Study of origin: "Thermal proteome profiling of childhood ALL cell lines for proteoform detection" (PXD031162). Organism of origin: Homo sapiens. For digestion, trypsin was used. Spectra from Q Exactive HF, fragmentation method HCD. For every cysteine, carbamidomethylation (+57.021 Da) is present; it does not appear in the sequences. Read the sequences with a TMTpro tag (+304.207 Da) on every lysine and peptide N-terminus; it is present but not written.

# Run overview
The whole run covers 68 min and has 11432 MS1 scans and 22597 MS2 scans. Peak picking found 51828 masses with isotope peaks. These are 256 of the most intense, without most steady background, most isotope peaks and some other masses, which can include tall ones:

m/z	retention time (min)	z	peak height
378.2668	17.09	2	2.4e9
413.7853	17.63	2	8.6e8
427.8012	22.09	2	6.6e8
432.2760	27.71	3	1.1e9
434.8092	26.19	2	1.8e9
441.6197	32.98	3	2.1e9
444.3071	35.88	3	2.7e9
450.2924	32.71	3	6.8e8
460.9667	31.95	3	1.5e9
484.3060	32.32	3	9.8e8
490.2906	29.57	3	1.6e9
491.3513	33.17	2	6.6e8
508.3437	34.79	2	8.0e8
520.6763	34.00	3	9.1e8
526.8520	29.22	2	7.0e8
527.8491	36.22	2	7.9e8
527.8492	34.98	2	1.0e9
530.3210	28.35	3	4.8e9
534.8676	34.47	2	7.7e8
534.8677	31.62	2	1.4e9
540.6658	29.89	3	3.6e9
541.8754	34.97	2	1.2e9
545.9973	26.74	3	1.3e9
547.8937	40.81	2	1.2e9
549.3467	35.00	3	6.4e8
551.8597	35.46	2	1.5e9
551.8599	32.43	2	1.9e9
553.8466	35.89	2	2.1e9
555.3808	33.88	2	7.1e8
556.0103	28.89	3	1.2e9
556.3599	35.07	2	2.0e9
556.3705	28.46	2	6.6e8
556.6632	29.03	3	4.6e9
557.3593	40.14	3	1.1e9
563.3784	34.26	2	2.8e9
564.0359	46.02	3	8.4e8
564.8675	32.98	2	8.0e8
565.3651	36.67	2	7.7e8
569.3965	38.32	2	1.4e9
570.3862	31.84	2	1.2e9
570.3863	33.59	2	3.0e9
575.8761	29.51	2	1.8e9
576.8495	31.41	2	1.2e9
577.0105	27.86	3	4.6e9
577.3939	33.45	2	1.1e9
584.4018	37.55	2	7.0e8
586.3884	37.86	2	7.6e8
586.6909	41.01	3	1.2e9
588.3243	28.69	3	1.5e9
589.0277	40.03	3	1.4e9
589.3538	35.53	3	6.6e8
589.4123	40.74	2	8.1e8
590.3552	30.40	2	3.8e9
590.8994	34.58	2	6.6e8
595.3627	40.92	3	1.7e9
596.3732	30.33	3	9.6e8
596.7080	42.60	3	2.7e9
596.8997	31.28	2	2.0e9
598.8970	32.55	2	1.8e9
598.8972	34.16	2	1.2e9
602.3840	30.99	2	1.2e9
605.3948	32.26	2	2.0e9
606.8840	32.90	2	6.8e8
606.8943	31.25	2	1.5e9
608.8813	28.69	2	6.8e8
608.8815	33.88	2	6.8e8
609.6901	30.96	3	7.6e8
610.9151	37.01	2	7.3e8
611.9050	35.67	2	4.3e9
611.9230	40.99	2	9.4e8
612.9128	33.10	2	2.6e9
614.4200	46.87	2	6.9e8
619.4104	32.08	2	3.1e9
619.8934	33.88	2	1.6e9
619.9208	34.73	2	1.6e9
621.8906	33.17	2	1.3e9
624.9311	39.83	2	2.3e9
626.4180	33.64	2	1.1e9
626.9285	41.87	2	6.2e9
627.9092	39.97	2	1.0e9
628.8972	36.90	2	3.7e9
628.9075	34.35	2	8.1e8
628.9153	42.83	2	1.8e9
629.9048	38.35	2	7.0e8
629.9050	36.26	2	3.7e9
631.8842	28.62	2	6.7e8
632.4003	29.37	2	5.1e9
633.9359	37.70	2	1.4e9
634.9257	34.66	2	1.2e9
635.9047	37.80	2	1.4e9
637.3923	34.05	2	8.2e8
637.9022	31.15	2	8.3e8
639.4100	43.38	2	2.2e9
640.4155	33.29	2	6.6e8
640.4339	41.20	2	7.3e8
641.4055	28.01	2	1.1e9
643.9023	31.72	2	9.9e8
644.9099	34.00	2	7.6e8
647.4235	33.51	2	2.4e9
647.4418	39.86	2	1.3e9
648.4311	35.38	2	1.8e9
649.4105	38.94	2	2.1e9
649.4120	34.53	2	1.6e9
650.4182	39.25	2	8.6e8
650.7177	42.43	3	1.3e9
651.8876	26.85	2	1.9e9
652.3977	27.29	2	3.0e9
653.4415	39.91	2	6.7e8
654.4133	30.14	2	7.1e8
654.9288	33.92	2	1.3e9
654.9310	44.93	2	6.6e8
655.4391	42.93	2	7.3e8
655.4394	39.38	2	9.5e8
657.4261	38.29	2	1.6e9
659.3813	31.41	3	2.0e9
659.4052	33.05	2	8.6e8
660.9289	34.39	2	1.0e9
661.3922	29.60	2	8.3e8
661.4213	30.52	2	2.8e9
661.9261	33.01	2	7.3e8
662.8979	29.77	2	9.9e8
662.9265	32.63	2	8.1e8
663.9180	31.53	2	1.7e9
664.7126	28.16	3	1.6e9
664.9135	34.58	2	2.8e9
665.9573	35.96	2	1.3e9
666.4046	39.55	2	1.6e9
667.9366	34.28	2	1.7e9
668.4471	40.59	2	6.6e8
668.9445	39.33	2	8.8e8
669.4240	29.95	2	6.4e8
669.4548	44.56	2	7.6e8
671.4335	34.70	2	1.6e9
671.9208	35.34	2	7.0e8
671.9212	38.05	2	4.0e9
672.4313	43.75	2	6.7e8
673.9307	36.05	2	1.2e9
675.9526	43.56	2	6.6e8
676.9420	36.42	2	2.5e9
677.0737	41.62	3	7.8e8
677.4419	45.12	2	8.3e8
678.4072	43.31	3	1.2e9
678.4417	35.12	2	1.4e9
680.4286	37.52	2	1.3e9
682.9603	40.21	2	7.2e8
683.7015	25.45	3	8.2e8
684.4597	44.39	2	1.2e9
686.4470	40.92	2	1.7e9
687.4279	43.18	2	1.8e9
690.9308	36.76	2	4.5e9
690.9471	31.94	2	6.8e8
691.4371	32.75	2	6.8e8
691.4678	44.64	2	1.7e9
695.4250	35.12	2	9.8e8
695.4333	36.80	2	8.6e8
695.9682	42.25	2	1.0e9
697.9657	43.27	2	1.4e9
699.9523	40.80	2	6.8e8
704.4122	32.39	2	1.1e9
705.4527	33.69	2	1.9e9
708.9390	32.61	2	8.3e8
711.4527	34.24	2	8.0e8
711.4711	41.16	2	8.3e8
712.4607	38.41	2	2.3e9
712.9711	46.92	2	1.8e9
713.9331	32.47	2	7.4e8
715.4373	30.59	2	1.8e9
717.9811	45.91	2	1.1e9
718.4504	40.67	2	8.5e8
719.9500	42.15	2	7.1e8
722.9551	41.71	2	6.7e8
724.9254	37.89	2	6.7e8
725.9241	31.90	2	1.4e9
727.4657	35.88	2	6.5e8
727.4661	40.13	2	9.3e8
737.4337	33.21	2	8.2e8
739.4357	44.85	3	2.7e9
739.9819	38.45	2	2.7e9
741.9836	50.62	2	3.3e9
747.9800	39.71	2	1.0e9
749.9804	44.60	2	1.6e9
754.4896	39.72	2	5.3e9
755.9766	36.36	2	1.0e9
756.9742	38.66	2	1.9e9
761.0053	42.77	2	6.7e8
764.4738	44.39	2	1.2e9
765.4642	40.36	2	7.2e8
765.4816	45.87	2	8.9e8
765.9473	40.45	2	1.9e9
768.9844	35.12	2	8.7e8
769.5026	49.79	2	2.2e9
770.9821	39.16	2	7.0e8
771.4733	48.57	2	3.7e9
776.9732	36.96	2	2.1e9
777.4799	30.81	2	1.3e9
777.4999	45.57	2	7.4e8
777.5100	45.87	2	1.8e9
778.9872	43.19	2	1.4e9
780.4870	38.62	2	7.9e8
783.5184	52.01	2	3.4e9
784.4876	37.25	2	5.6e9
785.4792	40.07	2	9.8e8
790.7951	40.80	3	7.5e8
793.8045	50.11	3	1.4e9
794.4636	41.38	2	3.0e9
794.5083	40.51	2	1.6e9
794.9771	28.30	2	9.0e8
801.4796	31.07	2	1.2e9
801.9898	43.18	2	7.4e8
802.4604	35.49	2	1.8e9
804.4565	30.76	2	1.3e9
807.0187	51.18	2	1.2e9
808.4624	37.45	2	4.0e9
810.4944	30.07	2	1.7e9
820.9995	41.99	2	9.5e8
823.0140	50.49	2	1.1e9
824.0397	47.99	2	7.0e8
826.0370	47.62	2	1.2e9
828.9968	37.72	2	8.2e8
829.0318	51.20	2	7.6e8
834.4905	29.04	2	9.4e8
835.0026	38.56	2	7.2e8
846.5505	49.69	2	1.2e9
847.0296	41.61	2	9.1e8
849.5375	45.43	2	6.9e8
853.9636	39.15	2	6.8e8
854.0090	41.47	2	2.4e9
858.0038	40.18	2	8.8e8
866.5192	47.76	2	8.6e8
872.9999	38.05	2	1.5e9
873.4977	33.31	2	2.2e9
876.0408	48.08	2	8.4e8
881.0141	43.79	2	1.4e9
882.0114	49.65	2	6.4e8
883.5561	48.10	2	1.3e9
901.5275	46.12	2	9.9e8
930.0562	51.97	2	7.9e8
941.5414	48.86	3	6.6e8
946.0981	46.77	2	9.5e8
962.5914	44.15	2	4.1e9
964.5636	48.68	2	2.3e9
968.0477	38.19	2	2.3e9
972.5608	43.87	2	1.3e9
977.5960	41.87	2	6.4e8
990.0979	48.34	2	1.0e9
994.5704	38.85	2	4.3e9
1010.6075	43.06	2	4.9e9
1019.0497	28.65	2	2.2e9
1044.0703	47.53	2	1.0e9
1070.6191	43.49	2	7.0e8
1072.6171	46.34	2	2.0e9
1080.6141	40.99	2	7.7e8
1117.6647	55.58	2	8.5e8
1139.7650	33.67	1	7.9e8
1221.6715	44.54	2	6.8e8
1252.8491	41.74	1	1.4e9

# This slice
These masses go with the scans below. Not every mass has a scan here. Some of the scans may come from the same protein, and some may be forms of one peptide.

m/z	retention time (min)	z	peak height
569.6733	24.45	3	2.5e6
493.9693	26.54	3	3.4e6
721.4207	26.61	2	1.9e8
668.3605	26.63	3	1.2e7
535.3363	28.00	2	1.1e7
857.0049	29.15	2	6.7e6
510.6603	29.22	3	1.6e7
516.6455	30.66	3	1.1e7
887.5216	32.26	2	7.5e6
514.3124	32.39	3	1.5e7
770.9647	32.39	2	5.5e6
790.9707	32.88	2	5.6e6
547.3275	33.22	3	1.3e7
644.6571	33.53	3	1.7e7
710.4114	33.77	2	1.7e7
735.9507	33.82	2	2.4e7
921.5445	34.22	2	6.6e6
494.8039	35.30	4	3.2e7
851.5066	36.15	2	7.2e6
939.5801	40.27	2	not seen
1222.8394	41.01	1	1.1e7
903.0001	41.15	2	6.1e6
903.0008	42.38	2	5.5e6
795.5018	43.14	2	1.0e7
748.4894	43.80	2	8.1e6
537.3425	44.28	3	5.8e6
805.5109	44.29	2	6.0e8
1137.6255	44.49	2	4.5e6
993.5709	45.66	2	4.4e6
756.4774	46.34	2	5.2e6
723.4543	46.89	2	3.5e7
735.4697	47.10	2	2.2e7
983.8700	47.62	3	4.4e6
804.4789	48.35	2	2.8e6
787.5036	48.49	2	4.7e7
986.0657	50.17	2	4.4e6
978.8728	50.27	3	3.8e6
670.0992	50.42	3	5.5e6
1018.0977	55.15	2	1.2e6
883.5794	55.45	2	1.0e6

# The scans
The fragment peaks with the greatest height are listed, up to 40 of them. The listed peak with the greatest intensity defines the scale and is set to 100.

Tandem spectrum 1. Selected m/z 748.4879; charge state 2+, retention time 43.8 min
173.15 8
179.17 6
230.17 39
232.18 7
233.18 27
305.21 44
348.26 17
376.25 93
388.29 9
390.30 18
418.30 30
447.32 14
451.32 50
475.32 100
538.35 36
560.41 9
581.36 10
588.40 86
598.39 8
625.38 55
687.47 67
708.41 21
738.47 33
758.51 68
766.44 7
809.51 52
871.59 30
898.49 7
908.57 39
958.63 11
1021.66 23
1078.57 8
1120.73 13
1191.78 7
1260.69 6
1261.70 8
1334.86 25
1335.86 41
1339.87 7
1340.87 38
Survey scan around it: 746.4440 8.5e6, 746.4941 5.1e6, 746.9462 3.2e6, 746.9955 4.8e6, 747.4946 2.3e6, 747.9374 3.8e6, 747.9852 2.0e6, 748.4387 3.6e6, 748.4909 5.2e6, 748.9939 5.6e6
Call: AVIVALSSK
Estimated probability: 99%
Explained peaks:
- y1, 451.32
- y2, 538.35
- y3, 625.38
- y4, 738.47
- y5, 809.51
- y6, 908.57
- y7, 1021.66
- y8, 1120.73
- b1, 376.25
- b2, 475.32
- b3, 588.40
- b4, 687.47
- b5, 758.51
- b6, 871.59
- b7, 958.63
- a1, 348.26
- a2, 447.32
- a3, 560.41
- intact tag, 305.21

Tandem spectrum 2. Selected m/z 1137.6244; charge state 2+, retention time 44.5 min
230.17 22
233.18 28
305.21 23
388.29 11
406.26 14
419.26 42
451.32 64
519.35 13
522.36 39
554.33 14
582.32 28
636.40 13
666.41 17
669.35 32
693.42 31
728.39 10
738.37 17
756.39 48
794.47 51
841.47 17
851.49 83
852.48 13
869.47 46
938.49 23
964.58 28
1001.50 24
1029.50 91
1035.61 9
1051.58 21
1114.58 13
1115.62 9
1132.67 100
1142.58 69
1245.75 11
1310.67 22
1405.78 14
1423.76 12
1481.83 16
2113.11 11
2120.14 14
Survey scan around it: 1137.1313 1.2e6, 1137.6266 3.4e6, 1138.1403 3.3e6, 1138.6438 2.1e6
Call: NYSSICLPAIGTGNAK
Estimated probability: 99%
Explained peaks:
- y1, 451.32
- y2, 522.36
- y3, 636.40
- y4, 693.42
- y5, 794.47
- y6, 851.49
- y7, 964.58
- y8, 1035.61
- y9, 1132.67
- y10, 1245.75
- y11, 1405.78
- b1, 419.26
- b2, 582.32
- b3, 669.35
- b4, 756.39
- b5, 869.47
- b6, 1029.50
- b7, 1142.58
- b9, 1310.67
- b10, 1423.76
- b4-H2O, 738.37
- a2, 554.33
- a4, 728.39
- a5, 841.47
- a6, 1001.50
- intact tag, 305.21

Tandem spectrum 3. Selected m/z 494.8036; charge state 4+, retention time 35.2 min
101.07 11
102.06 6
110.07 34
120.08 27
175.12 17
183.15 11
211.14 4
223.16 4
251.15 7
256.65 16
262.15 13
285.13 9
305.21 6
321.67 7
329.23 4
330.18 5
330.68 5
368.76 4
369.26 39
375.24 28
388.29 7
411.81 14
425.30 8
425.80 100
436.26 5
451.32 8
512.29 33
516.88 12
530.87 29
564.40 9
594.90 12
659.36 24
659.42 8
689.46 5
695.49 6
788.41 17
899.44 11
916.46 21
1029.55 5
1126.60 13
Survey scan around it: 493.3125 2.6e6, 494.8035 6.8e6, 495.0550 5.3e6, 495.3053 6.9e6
Call: KLPIQEFHLSR
Estimated probability: 99%
Explained peaks:
- y1, 175.12
- y2, 262.15
- y3, 375.24
- y4, 512.29
- y4++, 256.65
- y5, 659.36
- y5++, 330.18
- y6, 788.41
- y7, 916.46
- y8, 1029.55
- y9, 1126.60
- b1++, 369.26
- b2++, 425.80
- b4++, 530.87
- b5++, 594.90
- b6++, 659.42
- y5-NH3++, 321.67
- y7-NH3, 899.44
- int LP-CO, 183.15
- int LP, 211.14
- int HL-CO, 223.16
- int HL, 251.15
- int FH, 285.13
- imm Q, 101.07
- imm E, 102.06
- imm H, 110.07
- imm F, 120.08
- intact tag, 305.21

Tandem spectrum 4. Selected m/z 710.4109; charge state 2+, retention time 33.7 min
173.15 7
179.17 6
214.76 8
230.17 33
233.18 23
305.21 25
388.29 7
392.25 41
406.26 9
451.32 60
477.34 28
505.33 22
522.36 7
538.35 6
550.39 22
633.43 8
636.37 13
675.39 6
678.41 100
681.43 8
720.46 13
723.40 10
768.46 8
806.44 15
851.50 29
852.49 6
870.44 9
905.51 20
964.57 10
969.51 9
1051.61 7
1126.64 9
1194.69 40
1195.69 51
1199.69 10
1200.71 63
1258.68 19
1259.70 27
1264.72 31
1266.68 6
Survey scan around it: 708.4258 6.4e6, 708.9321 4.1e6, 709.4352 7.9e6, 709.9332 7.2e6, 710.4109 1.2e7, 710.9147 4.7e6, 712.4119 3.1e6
Call: SIMSM(+15.99)VK
Estimated probability: 50%
Not ruled out: SIM(+15.99)SMVK, probability 50%
Too few site-determining ions to place the modification firmly.
Explained peaks, assuming the first:
- y1, 451.32
- y2, 550.39
- b1, 392.25
- b2, 505.33
- b3, 636.37
- b4, 723.40
- b5, 870.44
- b6, 969.51
- y3-CH4SO, 633.43
- y4-CH4SO, 720.46
- y5-CH4SO, 851.50
- b5-CH4SO, 806.44
- b6-CH4SO, 905.51
- a2, 477.34
- precursor-CH4SO++, 678.41
- intact tag, 305.21

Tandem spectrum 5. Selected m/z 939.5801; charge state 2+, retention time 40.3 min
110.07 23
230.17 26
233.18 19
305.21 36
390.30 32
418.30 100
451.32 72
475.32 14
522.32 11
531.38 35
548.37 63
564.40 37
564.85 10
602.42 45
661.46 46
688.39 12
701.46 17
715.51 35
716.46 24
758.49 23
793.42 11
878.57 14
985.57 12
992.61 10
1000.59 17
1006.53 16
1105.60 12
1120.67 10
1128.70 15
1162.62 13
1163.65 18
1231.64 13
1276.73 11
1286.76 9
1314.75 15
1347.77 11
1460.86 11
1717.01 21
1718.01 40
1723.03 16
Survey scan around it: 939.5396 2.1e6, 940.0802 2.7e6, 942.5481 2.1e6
Call: LLALYNQGHIK
Estimated probability: 99%
Explained peaks:
- y1, 451.32
- y2, 564.40
- y3, 701.46
- y4, 758.49
- y6, 1000.59
- y7, 1163.65
- y8, 1276.73
- y9, 1347.77
- y10, 1460.86
- b1, 418.30
- b2, 531.38
- b3, 602.42
- b4, 715.51
- b5, 878.57
- b6, 992.61
- b7, 1120.67
- b9, 1314.75
- a1, 390.30
- a9, 1286.76
- imm H, 110.07
- intact tag, 305.21

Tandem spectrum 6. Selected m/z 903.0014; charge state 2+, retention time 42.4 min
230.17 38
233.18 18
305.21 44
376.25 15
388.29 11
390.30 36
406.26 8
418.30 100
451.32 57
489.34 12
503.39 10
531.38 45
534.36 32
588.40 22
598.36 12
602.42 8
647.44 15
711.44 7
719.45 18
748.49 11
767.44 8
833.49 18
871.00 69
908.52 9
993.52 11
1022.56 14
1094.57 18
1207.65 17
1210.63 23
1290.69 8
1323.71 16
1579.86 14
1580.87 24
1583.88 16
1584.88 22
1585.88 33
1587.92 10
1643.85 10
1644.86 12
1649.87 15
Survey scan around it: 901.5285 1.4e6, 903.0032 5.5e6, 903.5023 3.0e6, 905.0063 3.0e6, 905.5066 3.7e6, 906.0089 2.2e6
Call: LIGMNCTLM(+15.99)K
Estimated probability: 99%
Explained peaks:
- y1, 451.32
- y2, 598.36
- y3, 711.44
- b1, 418.30
- b2, 531.38
- b3, 588.40
- b4, 719.45
- b5, 833.49
- b6, 993.52
- b7, 1094.57
- b8, 1207.65
- y2-CH4SO, 534.36
- y3-CH4SO, 647.44
- y4-CH4SO, 748.49
- y5-CH4SO, 908.52
- y6-CH4SO, 1022.56
- y8-CH4SO, 1210.63
- y9-CH4SO, 1323.71
- b9-CH4SO, 1290.69
- a1, 390.30
- a2, 503.39
- precursor-CH4SO++, 871.00
- intact tag, 305.21

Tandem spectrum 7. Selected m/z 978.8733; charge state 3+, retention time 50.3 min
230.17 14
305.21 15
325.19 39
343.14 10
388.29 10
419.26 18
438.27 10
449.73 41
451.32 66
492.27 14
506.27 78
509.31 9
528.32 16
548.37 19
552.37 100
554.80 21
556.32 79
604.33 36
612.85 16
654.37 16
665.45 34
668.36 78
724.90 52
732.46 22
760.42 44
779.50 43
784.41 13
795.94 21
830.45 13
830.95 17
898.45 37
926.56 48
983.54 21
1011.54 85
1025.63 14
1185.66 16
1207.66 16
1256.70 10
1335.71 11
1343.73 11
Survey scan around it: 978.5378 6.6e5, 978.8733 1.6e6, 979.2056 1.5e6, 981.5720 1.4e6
Call: NHPMNLPVQLAASACVFNLTK via the M+1 peak
Estimated probability: 99%
Explained peaks:
- y1, 451.32
- y2, 552.37
- y3, 665.45
- y4, 779.50
- y5, 926.56
- y6, 1025.63
- y7, 1185.66
- y8, 1256.70
- y9, 1343.73
- b1, 419.26
- b2, 556.32
- b4, 784.41
- b5, 898.45
- b5++, 449.73
- b6, 1011.54
- b6++, 506.27
- b7++, 554.80
- b8, 1207.66
- b8++, 604.33
- b9, 1335.71
- b9++, 668.36
- b10++, 724.90
- b11++, 760.42
- b12++, 795.94
- b13-H2O++, 830.45
- a2, 528.32
- a6, 983.54
- int NLP, 325.19
- int PMN, 343.14
- int LPVQ, 438.27
- int PVQLA, 509.31
- intact tag, 305.21
- b13-H2O++ iso1, 830.95

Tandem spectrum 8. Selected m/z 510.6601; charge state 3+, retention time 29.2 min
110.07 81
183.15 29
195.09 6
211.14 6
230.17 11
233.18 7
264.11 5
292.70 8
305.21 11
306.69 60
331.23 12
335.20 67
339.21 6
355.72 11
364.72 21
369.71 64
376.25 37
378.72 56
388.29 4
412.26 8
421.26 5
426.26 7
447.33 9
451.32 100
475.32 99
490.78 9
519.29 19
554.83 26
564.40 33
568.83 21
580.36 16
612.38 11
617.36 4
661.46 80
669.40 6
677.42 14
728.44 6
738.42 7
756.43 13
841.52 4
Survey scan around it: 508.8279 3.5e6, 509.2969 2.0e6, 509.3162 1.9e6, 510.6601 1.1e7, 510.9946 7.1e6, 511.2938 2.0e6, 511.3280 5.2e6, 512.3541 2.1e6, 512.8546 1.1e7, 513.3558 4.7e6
Call: AVHGSLPIK
Estimated probability: 99%
Explained peaks:
- y1, 451.32
- y2, 564.40
- y3, 661.46
- y3++, 331.23
- b1, 376.25
- b2, 475.32
- b3, 612.38
- b3++, 306.69
- b4, 669.40
- b4++, 335.20
- b5, 756.43
- b5++, 378.72
- b5-H2O, 738.42
- b5-H2O++, 369.71
- b6-H2O++, 426.26
- a2, 447.33
- a5, 728.44
- int LP-CO, 183.15
- int HG, 195.09
- int LP, 211.14
- imm H, 110.07
- intact tag, 305.21

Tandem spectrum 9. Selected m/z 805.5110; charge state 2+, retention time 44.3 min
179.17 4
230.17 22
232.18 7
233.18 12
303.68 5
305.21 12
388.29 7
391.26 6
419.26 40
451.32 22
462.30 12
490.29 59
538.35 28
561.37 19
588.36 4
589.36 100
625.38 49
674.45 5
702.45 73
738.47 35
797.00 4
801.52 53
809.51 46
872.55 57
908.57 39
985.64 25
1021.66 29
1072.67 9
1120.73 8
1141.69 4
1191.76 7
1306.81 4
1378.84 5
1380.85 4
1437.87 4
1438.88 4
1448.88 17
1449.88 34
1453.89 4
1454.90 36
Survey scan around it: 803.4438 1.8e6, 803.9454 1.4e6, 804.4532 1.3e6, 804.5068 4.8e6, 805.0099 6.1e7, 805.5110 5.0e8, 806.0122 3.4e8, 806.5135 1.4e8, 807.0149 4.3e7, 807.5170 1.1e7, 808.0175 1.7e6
Against scan 1, this peptide measures about 114.05 Da heavier. The peaks in common include scan 1's y1, y2, y3, y4, y5, y6, y7 and y8. Moved by the same mass: that scan's b1 to 490.29 (b2 here), b2 to 589.36 (b3 here), b3 to 702.45 (b4 here), b4 to 801.52 (b5 here), b5 to 872.55 (b6 here).
Call: NAVIVALSSK
Estimated probability: 99%
Explained peaks:
- y1, 451.32
- y2, 538.35
- y3, 625.38
- y4, 738.47
- y5, 809.51
- y6, 908.57
- y7, 1021.66
- y8, 1120.73
- y9, 1191.76
- b1, 419.26
- b2, 490.29
- b3, 589.36
- b4, 702.45
- b5, 801.52
- b6, 872.55
- b7, 985.64
- b8, 1072.67
- b9-H2O, 1141.69
- a1, 391.26
- a2, 462.30
- a3, 561.37
- a4, 674.45
- precursor-NH3++, 797.00
- intact tag, 305.21

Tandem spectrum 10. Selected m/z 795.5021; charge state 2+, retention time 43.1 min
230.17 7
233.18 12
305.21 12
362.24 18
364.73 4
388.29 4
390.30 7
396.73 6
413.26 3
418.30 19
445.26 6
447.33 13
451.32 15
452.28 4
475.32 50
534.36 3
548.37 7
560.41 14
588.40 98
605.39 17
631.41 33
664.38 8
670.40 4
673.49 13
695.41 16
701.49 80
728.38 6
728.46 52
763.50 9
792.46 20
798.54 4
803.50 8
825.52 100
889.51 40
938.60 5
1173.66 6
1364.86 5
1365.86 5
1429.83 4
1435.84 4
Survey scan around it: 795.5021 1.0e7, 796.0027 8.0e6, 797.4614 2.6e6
Call: GLLLPPPM(+15.99)K
Estimated probability: 99%
Explained peaks:
- y1, 451.32
- y3, 695.41
- y4, 792.46
- y4++, 396.73
- y5, 889.51
- y5++, 445.26
- b1, 362.24
- b2, 475.32
- b3, 588.40
- b4, 701.49
- b5, 798.54
- y2-CH4SO, 534.36
- y3-CH4SO, 631.41
- y4-CH4SO, 728.46
- y4-CH4SO++, 364.73
- y5-CH4SO, 825.52
- y5-CH4SO++, 413.26
- y6-CH4SO, 938.60
- a2, 447.33
- a3, 560.41
- a4, 673.49
- precursor-CH4SO++, 763.50
- intact tag, 305.21

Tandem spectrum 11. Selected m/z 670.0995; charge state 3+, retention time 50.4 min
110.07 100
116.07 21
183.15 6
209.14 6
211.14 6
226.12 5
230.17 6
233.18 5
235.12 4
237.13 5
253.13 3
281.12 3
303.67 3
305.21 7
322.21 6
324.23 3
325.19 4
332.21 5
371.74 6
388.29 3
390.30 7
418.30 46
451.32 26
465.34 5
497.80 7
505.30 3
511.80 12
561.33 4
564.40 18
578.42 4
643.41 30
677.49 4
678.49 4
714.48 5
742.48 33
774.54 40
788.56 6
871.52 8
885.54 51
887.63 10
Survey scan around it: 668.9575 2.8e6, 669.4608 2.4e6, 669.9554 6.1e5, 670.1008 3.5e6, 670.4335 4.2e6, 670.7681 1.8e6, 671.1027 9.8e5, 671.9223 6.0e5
Call: LPQVE(+14.02)HVLPLLK
Estimated probability: 90%
Explained peaks:
- y1, 451.32
- y2, 564.40
- y3, 677.49
- y4, 774.54
- y5, 887.63
- b1, 418.30
- b3, 643.41
- b4, 742.48
- b5, 885.54
- b6++, 511.80
- b7++, 561.33
- a1, 390.30
- a4, 714.48
- int LP-CO, 183.15
- int HV-CO, 209.14
- int LP, 211.14
- int PQ, 226.12
- int HV, 237.13
- int E(+14.02)H-CO, 253.13
- int E(+14.02)H, 281.12
- int LPL, 324.23
- int PQV, 325.19
- imm H, 110.07
- intact tag, 305.21

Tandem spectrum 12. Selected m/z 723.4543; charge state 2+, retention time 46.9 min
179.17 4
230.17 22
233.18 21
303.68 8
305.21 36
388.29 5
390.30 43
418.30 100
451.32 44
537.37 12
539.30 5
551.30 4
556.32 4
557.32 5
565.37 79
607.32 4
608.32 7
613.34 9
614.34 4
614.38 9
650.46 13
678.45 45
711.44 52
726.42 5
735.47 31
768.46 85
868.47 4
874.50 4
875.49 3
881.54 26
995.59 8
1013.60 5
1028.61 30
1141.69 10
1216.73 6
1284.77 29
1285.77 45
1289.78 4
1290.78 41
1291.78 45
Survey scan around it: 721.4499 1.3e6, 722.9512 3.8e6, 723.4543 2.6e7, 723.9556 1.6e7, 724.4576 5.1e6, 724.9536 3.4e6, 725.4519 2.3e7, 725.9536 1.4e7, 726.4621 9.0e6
Call: LFLGPYK
Estimated probability: 99%
Explained peaks:
- y1, 451.32
- y2, 614.38
- y3, 711.44
- y4, 768.46
- y5, 881.54
- y6, 1028.61
- b1, 418.30
- b2, 565.37
- b3, 678.45
- b4, 735.47
- b6, 995.59
- a1, 390.30
- a2, 537.37
- a3, 650.46
- intact tag, 305.21

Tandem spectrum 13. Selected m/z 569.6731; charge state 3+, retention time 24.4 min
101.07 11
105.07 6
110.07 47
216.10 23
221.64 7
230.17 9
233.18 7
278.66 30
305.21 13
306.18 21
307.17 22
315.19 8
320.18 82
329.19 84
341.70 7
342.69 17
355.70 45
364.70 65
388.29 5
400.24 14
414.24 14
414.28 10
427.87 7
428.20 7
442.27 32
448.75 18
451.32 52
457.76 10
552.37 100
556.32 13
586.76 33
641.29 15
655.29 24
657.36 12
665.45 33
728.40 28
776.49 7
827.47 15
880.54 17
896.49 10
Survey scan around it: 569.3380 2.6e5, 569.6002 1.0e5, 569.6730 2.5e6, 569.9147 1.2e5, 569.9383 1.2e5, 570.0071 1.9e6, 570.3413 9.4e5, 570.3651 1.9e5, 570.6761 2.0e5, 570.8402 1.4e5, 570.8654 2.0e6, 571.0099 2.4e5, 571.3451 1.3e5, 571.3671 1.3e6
Call: HNTAVSQLTK
Estimated probability: 99%
Explained peaks:
- y1, 451.32
- y2, 552.37
- y3, 665.45
- y5, 880.54
- b1, 442.27
- b1++, 221.64
- b2, 556.32
- b2++, 278.66
- b3, 657.36
- b3++, 329.19
- b4, 728.40
- b4++, 364.70
- b5, 827.47
- b5++, 414.24
- b6++, 457.76
- y4-NH3, 776.49
- b3-H2O++, 320.18
- b4-H2O++, 355.70
- b6-H2O, 896.49
- b6-H2O++, 448.75
- a1, 414.28
- int NT, 216.10
- imm Q, 101.07
- imm H, 110.07
- intact tag, 305.21

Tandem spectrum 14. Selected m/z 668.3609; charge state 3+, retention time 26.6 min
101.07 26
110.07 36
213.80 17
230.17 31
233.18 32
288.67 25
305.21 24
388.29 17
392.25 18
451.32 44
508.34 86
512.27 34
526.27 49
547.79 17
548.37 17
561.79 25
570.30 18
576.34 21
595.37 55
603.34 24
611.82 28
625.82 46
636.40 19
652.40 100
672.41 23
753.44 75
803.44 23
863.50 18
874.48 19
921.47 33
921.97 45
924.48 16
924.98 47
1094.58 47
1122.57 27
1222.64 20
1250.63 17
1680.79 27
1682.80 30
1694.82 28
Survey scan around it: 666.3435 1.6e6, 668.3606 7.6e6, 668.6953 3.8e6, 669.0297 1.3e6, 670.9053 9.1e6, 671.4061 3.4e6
Call: RDLMACAQTGSGK
Estimated probability: 99%
Explained peaks:
- y1, 451.32
- y2, 508.34
- y3, 595.37
- y4, 652.40
- y5, 753.44
- b2, 576.34
- b2++, 288.67
- b6++, 526.27
- b7, 1122.57
- b7++, 561.79
- b8, 1250.63
- b8++, 625.82
- y6-H2O, 863.50
- b3-NH3, 672.41
- b4-NH3, 803.44
- b5-NH3, 874.48
- a7, 1094.58
- a8, 1222.64
- imm Q, 101.07
- intact tag, 305.21

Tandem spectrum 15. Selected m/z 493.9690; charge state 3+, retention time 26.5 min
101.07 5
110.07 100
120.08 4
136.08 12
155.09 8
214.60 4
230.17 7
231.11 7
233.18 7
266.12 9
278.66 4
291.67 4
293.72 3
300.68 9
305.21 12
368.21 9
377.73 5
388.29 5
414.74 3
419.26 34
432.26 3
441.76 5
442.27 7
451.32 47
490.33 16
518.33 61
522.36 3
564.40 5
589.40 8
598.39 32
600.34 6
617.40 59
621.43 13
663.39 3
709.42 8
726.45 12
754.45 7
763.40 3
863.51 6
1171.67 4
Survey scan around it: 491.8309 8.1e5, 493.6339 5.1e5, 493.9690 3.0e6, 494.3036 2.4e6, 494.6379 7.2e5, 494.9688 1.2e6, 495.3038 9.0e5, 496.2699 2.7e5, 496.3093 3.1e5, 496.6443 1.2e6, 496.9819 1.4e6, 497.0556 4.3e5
Call: NVVHQFK
Estimated probability: 99%
Explained peaks:
- y1, 451.32
- y2, 598.39
- y3, 726.45
- y4, 863.51
- y4++, 432.26
- b1, 419.26
- b2, 518.33
- b3, 617.40
- b4, 754.45
- b4++, 377.73
- b5++, 441.76
- y3-NH3, 709.42
- a2, 490.33
- a3, 589.40
- int HQ, 266.12
- imm Q, 101.07
- imm H, 110.07
- imm F, 120.08
- intact tag, 305.21

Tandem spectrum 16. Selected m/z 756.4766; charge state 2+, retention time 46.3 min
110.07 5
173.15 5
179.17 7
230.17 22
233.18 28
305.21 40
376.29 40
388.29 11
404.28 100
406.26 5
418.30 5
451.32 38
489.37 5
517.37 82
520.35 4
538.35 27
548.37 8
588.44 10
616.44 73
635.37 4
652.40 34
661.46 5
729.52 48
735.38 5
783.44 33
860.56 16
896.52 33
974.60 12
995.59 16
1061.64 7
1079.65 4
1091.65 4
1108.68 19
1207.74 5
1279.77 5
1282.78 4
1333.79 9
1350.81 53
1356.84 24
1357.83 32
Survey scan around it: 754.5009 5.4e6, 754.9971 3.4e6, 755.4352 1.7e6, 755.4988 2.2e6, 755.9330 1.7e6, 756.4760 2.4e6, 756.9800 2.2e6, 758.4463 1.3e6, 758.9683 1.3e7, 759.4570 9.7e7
Call: VLVLMNSK
Estimated probability: 99%
Explained peaks:
- y1, 451.32
- y2, 538.35
- y3, 652.40
- y4, 783.44
- y5, 896.52
- y6, 995.59
- y7, 1108.68
- b1, 404.28
- b2, 517.37
- b3, 616.44
- b4, 729.52
- b5, 860.56
- b6, 974.60
- b7, 1061.64
- y2-H2O, 520.35
- y3-NH3, 635.37
- y7-NH3, 1091.65
- a1, 376.29
- a2, 489.37
- a3, 588.44
- intact tag, 305.21

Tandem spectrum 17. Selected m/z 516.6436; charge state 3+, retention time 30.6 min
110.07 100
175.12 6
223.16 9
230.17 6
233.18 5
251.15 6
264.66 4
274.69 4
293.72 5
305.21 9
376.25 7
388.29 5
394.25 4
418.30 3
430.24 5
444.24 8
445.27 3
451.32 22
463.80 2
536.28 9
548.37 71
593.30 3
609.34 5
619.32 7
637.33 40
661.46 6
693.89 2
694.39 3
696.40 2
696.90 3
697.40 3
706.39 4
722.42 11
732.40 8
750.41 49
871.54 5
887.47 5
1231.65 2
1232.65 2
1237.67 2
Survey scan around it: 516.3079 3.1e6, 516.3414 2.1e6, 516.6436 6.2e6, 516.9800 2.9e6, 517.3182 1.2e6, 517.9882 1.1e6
Call: ACTIHLPK
Estimated probability: 99%
Explained peaks:
- y1, 451.32
- y2, 548.37
- y2++, 274.69
- y3, 661.46
- b1, 376.25
- b2, 536.28
- b3, 637.33
- b4, 750.41
- b5, 887.47
- b5++, 444.24
- b3-H2O, 619.32
- b4-H2O, 732.40
- a3, 609.34
- a4, 722.42
- int IH-CO, 223.16
- int IH, 251.15
- imm H, 110.07
- intact tag, 305.21

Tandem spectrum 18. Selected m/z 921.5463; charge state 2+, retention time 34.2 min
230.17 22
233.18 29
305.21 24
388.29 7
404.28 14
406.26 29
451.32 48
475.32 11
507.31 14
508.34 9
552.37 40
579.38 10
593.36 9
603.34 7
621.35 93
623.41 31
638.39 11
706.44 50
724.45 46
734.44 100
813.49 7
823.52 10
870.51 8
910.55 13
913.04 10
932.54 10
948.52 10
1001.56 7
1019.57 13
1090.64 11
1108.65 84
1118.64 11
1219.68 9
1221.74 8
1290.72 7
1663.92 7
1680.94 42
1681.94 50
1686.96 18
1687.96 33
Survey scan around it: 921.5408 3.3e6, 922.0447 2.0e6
Call: TTNLPTSVTATK
Estimated probability: 99%
Explained peaks:
- y1, 451.32
- y2, 552.37
- y3, 623.41
- y4, 724.45
- y5, 823.52
- y6, 910.55
- y8, 1108.65
- y9, 1221.74
- b1, 406.26
- b2, 507.31
- b3, 621.35
- b4, 734.44
- b6, 932.54
- b7, 1019.57
- b8, 1118.64
- b9, 1219.68
- b10, 1290.72
- y4-H2O, 706.44
- y8-H2O, 1090.64
- b3-H2O, 603.34
- b7-H2O, 1001.56
- a3, 593.36
- precursor-NH3++, 913.04
- intact tag, 305.21

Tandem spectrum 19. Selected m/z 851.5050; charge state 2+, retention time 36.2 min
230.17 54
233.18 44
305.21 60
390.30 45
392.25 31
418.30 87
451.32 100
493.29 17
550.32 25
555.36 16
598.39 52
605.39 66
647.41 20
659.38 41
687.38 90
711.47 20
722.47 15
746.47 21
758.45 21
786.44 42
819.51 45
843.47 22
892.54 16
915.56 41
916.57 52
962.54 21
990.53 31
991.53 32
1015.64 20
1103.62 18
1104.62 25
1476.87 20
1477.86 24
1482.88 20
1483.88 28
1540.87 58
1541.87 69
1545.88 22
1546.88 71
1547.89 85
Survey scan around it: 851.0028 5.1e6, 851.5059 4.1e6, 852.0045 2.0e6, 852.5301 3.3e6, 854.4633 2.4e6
Call: ITQVSM(+15.99)ASLK
Estimated probability: 98%
Explained peaks:
- y1, 451.32
- y4, 722.47
- b1, 418.30
- b3, 647.41
- b4, 746.47
- y6-CH4SO, 892.54
- b6-H2O, 962.54
- a1, 390.30
- precursor-CH4SO++, 819.51
- intact tag, 305.21

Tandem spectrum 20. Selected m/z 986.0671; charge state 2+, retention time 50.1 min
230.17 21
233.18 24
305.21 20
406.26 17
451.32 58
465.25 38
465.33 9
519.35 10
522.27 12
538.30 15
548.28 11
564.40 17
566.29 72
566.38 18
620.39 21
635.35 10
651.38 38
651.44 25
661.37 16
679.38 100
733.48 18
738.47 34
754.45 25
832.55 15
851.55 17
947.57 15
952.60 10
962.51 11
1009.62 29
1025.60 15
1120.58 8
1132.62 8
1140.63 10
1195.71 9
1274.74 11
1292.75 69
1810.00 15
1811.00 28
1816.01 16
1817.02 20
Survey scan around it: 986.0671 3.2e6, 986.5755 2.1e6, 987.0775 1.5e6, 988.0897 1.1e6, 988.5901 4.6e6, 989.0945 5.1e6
Call: CTLPWGTLSSLK
Estimated probability: 99%
Explained peaks:
- y1, 451.32
- y2, 564.40
- y3, 651.44
- y4, 738.47
- y5, 851.55
- y6, 952.60
- y7, 1009.62
- y8, 1195.71
- y9, 1292.75
- b1, 465.25
- b2, 566.29
- b3, 679.38
- b5, 962.51
- b7, 1120.58
- y9-H2O, 1274.74
- b2-H2O, 548.28
- b3-H2O, 661.37
- a2, 538.30
- a3, 651.38
- intact tag, 305.21

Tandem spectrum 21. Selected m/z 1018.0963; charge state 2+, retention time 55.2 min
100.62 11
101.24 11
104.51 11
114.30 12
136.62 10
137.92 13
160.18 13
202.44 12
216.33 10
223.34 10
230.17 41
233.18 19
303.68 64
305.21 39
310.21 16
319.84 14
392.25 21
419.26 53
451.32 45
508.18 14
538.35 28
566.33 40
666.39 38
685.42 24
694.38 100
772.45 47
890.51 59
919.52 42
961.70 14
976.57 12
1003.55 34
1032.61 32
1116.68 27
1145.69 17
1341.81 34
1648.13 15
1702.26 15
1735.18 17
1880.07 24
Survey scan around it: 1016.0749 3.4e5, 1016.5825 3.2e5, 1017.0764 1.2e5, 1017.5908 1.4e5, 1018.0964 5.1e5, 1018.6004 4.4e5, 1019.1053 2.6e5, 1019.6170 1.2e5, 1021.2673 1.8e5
Call: NFQPVIIFSFSK
Estimated probability: 99%
Explained peaks:
- y1, 451.32
- y2, 538.35
- y3, 685.42
- y4, 772.45
- y5, 919.52
- y6, 1032.61
- y7, 1145.69
- y9, 1341.81
- b1, 419.26
- b2, 566.33
- b3, 694.38
- b5, 890.51
- b7, 1116.68
- a3, 666.39
- int PVI, 310.21
- intact tag, 305.21

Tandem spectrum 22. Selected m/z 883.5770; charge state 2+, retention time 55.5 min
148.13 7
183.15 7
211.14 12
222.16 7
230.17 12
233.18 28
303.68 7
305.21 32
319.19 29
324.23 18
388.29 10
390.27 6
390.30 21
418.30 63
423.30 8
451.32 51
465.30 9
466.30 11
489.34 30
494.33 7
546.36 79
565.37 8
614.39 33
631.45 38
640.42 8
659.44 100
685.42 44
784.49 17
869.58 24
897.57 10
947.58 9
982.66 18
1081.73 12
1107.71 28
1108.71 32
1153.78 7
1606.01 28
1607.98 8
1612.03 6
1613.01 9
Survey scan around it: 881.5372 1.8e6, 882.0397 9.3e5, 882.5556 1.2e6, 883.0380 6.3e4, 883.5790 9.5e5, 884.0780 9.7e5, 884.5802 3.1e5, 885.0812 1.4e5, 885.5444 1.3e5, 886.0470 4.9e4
Call: LAGLPLLVAYK
Estimated probability: 99%
Explained peaks:
- y1, 451.32
- y2, 614.39
- y3, 685.42
- y4, 784.49
- y5, 897.57
- y7, 1107.71
- b1, 418.30
- b2, 489.34
- b3, 546.36
- b4, 659.44
- b6, 869.58
- b7, 982.66
- b8, 1081.73
- a1, 390.30
- a4, 631.45
- int LP-CO, 183.15
- int LP, 211.14
- int LPL, 324.23
- int PLLV, 423.30
- int PLLVA, 494.33
- intact tag, 305.21
- y7 iso1, 1108.71

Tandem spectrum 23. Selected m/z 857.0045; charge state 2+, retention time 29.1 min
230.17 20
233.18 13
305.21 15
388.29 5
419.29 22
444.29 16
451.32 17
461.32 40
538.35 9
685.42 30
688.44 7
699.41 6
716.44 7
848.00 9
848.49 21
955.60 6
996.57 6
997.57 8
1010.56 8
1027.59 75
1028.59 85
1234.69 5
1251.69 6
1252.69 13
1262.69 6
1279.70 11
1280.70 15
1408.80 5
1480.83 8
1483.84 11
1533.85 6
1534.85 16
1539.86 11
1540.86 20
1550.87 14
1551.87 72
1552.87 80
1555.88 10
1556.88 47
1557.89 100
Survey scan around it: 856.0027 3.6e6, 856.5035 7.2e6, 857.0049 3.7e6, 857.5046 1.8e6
Call: unidentified

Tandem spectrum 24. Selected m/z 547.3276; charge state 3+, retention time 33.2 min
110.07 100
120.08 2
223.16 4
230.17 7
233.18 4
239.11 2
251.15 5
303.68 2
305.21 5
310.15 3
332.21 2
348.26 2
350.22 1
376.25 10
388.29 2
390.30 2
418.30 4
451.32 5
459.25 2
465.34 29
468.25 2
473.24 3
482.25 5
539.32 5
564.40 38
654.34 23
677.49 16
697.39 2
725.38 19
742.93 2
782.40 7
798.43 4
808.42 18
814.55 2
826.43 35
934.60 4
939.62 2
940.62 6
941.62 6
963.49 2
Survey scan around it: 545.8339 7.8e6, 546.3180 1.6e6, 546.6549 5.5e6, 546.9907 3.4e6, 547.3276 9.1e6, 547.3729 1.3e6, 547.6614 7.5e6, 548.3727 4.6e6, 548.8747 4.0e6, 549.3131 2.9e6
Call: unassigned

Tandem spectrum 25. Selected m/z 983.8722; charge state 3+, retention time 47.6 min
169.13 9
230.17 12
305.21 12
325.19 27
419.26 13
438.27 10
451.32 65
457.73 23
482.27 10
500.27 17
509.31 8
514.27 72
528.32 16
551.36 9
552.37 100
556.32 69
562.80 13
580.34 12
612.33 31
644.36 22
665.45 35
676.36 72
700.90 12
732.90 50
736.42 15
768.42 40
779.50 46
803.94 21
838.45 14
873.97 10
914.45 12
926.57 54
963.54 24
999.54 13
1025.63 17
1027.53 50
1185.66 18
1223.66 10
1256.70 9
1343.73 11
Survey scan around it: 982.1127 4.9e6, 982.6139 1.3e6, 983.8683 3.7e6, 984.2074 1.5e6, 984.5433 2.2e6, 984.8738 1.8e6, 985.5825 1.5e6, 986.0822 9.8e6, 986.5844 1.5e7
Call: NHPM(+15.99)NLPVQLAASACVFNLTK
Estimated probability: 99%
Explained peaks:
- y1, 451.32
- y2, 552.37
- y3, 665.45
- y4, 779.50
- y5, 926.57
- y6, 1025.63
- y7, 1185.66
- y8, 1256.70
- y9, 1343.73
- b1, 419.26
- b2, 556.32
- b5, 914.45
- b5++, 457.73
- b6, 1027.53
- b6++, 514.27
- b7++, 562.80
- b8, 1223.66
- b8++, 612.33
- b9++, 676.36
- b10++, 732.90
- b11++, 768.42
- b12++, 803.94
- b6-CH4SO, 963.54
- b13-H2O++, 838.45
- b14-H2O++, 873.97
- a2, 528.32
- a6, 999.54
- int NLP, 325.19
- int LPVQ, 438.27
- int PVQLA, 509.31
- intact tag, 305.21

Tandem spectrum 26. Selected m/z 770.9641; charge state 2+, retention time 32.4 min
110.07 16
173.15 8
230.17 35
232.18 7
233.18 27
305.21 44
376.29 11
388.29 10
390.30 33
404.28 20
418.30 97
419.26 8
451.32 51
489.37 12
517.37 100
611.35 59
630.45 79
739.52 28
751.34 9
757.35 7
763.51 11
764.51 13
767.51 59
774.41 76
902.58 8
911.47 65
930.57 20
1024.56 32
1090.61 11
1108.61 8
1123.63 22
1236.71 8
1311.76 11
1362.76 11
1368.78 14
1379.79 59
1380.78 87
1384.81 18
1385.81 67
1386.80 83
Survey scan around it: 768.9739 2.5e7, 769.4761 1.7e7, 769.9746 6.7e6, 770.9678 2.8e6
Call: LVLHYCK
Estimated probability: 99%
Explained peaks:
- y1, 451.32
- y2, 611.35
- y3, 774.41
- y4, 911.47
- y5, 1024.56
- y6, 1123.63
- b1, 418.30
- b2, 517.37
- b3, 630.45
- b4, 767.51
- b5, 930.57
- b6, 1090.61
- a1, 390.30
- a2, 489.37
- a4, 739.52
- a5, 902.58
- imm H, 110.07
- intact tag, 305.21

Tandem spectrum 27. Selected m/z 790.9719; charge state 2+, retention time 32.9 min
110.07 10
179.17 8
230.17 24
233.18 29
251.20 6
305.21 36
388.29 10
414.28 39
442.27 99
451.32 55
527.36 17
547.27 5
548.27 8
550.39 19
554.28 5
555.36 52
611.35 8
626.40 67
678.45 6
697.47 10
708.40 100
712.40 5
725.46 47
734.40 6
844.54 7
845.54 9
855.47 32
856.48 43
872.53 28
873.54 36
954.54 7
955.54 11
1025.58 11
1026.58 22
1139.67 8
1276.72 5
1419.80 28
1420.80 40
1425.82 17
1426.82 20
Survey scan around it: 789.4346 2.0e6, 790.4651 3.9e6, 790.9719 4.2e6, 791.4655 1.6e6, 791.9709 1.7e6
Call: HIAVFPCK via the M+1 peak
Estimated probability: 99%
Explained peaks:
- y1, 451.32
- y2, 611.35
- y3, 708.40
- y4, 855.47
- y5, 954.54
- y6, 1025.58
- b1, 442.27
- b2, 555.36
- b3, 626.40
- b4, 725.46
- b5, 872.53
- a1, 414.28
- a2, 527.36
- a4, 697.47
- a5, 844.54
- imm H, 110.07
- intact tag, 305.21
- a5 iso1, 845.54
- y4 iso1, 856.48
- b5 iso1, 873.54
- y5 iso1, 955.54
- y6 iso1, 1026.58

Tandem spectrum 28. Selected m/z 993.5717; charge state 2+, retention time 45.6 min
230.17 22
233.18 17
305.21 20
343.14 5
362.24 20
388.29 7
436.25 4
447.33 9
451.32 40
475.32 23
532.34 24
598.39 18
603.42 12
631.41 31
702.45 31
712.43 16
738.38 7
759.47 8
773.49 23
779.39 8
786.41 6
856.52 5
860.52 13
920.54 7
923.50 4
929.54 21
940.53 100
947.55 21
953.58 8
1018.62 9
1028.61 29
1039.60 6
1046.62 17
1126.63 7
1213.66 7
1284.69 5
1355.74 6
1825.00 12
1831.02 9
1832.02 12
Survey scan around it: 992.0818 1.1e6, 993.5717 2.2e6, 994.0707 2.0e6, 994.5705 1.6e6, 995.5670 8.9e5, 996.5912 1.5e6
Call: GIGVAASSVPMNFK
Estimated probability: 99%
Explained peaks:
- y1, 451.32
- y2, 598.39
- y3, 712.43
- y5, 940.53
- y6, 1039.60
- y7, 1126.63
- y8, 1213.66
- y9, 1284.69
- y10, 1355.74
- b1, 362.24
- b2, 475.32
- b3, 532.34
- b4, 631.41
- b5, 702.45
- b6, 773.49
- b7, 860.52
- b8, 947.55
- b9, 1046.62
- y5-NH3, 923.50
- b8-H2O, 929.54
- b9-H2O, 1028.61
- a2, 447.33
- a4, 603.42
- a9, 1018.62
- int PMN, 343.14
- intact tag, 305.21

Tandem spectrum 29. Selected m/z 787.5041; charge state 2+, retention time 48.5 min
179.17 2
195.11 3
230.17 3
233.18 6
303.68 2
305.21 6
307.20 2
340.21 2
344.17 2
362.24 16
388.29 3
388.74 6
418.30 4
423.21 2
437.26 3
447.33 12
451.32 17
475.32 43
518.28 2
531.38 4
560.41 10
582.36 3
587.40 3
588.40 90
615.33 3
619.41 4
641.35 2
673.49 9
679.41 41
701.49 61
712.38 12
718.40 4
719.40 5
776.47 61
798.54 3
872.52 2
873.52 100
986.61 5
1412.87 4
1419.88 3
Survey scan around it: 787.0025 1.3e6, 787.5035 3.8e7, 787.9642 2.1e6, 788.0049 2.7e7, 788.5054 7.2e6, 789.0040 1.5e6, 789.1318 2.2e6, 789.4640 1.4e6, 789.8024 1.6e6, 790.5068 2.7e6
Against scan 10, this peptide measures about 16.00 Da lighter. Shared peaks include that scan's b1, b2, b3, b4, b5 and y1. Moved by the same mass, divided by the ion's charge: that scan's y3 to 679.41, y4 to 776.47, y4++ to 388.74, y5 to 873.52, y5++ to 437.26.
Call: GLLLPPPMK
Estimated probability: 99%
Explained peaks:
- y1, 451.32
- y2, 582.36
- y3, 679.41
- y4, 776.47
- y4++, 388.74
- y5, 873.52
- y5++, 437.26
- y6, 986.61
- b1, 362.24
- b2, 475.32
- b3, 588.40
- b4, 701.49
- b5, 798.54
- a2, 447.33
- a3, 560.41
- a4, 673.49
- int PP, 195.11
- int PPPM, 423.21
- intact tag, 305.21

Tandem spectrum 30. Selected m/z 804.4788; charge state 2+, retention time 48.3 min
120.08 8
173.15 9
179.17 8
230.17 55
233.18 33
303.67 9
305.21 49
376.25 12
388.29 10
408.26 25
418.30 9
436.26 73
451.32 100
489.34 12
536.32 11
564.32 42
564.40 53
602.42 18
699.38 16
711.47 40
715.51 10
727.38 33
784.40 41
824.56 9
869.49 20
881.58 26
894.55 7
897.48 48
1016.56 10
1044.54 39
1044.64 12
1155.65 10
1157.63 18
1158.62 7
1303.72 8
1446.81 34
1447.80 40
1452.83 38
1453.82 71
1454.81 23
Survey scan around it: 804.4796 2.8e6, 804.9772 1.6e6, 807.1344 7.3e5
Call: MQYGLFLK
Estimated probability: 99%
Explained peaks:
- y1, 451.32
- y2, 564.40
- y3, 711.47
- y4, 824.56
- y5, 881.58
- y6, 1044.64
- b1, 436.26
- b2, 564.32
- b3, 727.38
- b4, 784.40
- b5, 897.48
- b7, 1157.63
- a1, 408.26
- a2, 536.32
- a3, 699.38
- a5, 869.49
- imm F, 120.08
- intact tag, 305.21

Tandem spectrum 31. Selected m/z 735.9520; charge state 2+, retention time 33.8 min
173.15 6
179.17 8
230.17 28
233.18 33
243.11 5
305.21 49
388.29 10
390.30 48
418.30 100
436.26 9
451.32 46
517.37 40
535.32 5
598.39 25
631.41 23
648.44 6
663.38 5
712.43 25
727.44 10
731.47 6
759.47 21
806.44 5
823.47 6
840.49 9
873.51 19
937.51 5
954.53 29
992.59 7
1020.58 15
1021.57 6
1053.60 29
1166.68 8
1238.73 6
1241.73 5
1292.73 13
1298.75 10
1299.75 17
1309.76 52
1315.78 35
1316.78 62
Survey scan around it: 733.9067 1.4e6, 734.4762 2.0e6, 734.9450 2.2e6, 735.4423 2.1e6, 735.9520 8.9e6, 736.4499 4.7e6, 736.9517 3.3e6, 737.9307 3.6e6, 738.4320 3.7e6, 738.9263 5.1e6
Call: IVNQNFK
Estimated probability: 99%
Explained peaks:
- y1, 451.32
- y2, 598.39
- y3, 712.43
- y4, 840.49
- y5, 954.53
- y6, 1053.60
- b1, 418.30
- b2, 517.37
- b3, 631.41
- b4, 759.47
- b5, 873.51
- b6, 1020.58
- y4-NH3, 823.47
- y5-NH3, 937.51
- a1, 390.30
- a4, 731.47
- a6, 992.59
- precursor-NH3++, 727.44
- int NQ, 243.11
- intact tag, 305.21

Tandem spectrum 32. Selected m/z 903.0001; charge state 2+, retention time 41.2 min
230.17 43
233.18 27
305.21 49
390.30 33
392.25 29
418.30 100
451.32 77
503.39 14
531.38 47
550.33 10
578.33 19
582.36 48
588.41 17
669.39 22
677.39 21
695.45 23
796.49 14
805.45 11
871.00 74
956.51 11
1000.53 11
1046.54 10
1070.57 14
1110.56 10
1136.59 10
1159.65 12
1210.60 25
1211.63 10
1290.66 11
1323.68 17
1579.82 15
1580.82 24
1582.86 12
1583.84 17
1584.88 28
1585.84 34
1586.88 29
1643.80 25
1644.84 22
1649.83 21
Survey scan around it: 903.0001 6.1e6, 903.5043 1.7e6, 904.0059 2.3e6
Same precursor as scan 6. A modification may sit on another residue here, which would move the fragments between the two sites. The peaks in common include scan 6's b1, b2, b3 and y1.
Call: LIGM(+15.99)NCTLMK
Estimated probability: 99%
Explained peaks:
- y1, 451.32
- y2, 582.36
- y3, 695.45
- y4, 796.49
- y6, 1070.57
- b1, 418.30
- b2, 531.38
- b3, 588.41
- b7, 1110.56
- b8-CH4SO, 1159.65
- a1, 390.30
- a2, 503.39
- precursor-CH4SO++, 871.00
- intact tag, 305.21

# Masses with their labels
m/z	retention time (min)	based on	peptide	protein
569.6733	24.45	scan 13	HNTAVSQLTK	SMC4
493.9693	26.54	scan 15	NVVHQFK	RSBN1L
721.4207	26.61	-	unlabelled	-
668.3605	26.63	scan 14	RDLMACAQTGSGK	DDX3X (or a close relative)
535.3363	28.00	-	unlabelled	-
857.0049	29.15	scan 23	unlabelled	-
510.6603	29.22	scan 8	AVHGSLPIK	PRPF39
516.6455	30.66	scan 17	ACTIHLPK	PRPF39
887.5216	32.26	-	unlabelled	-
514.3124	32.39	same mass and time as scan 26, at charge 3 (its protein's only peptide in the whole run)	LVLHYCK	ATG12 (rests on one peptide)
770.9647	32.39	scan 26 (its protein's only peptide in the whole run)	LVLHYCK	ATG12 (rests on one peptide)
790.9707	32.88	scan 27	HIAVFPCK via the M+1 peak	EIF5B
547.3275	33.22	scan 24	unlabelled	-
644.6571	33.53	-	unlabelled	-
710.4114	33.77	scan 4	SIMSM(+15.99)VK (site uncertain)	OGA
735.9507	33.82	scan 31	IVNQNFK	SMC4
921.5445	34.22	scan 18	TTNLPTSVTATK	PPP4R3B
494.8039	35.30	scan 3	KLPIQEFHLSR	FEN1
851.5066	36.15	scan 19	ITQVSM(+15.99)ASLK	EXOC2
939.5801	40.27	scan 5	LLALYNQGHIK	VAT1
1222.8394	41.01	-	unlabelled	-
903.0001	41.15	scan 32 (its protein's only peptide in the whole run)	LIGM(+15.99)NCTLMK	RRM2 (rests on one peptide)
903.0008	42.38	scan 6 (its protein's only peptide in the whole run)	LIGMNCTLM(+15.99)K	RRM2 (rests on one peptide)
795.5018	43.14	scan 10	GLLLPPPM(+15.99)K	EIF5B
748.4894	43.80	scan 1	AVIVALSSK	UBE2K
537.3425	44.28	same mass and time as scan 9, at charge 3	NAVIVALSSK	UBE2K
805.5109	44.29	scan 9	NAVIVALSSK	UBE2K
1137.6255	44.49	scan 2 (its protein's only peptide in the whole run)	NYSSICLPAIGTGNAK	PARP14 (rests on one peptide)
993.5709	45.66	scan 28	GIGVAASSVPMNFK	TFIP11
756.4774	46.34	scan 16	VLVLMNSK	PPP4R3B
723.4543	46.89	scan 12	LFLGPYK	OGA
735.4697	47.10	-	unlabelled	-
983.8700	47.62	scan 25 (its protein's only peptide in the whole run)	NHPM(+15.99)NLPVQLAASACVFNLTK	ZYG11B (rests on one peptide)
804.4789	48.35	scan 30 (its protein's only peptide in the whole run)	MQYGLFLK	PRIM2 (rests on one peptide)
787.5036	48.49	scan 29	GLLLPPPMK	EIF5B
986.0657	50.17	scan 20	CTLPWGTLSSLK	RSBN1L
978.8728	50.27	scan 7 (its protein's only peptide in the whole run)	NHPMNLPVQLAASACVFNLTK via the M+1 peak	ZYG11B (rests on one peptide)
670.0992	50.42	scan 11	LPQVE(+14.02)HVLPLLK	MTREX
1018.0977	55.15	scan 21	NFQPVIIFSFSK	MTREX
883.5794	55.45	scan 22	LAGLPLLVAYK	EIF5B

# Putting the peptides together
- Scans 1 and 9: 2 peptides of Ubiquitin-conjugating enzyme E2 K (UBE2K, P61086). These scans cover residues 177-186 of its 200 residues.
- Scans 4 and 12: 2 peptides of Protein O-GlcNAcase (OGA, O60502). These scans cover residues 291-297 and 649-655 of its 916 residues.
- Scans 8 and 17: 2 peptides of Pre-mRNA-processing factor 39 (PRPF39, Q86UA1). These scans cover residues 412-419 and 556-564 of its 669 residues.
- Scans 10, 22, 27 and 29: 3 peptides of Eukaryotic translation initiation factor 5B (EIF5B, O60841). These scans cover residues 903-911, 942-952 and 1086-1093 of its 1220 residues.
- Scans 11 and 21: 2 peptides of Exosome RNA helicase MTR4 (MTREX, P42285). These scans cover residues 385-396 and 438-449 of its 1042 residues.
- Scans 13 and 31: 2 peptides of Structural maintenance of chromosomes protein 4 (SMC4, Q9NTJ3). These scans cover residues 87-93 and 513-522 of its 1288 residues.
- Scans 15 and 20: 2 peptides of Lysine-specific demethylase RSBN1L (RSBN1L, Q6PCB5). These scans cover residues 495-506 and 670-676 of its 846 residues.
- Scans 16 and 18: 2 peptides of Serine/threonine-protein phosphatase 4 regulatory subunit 3B (PPP4R3B, Q5MIZ7). These scans cover residues 575-582 and 807-818 of its 849 residues.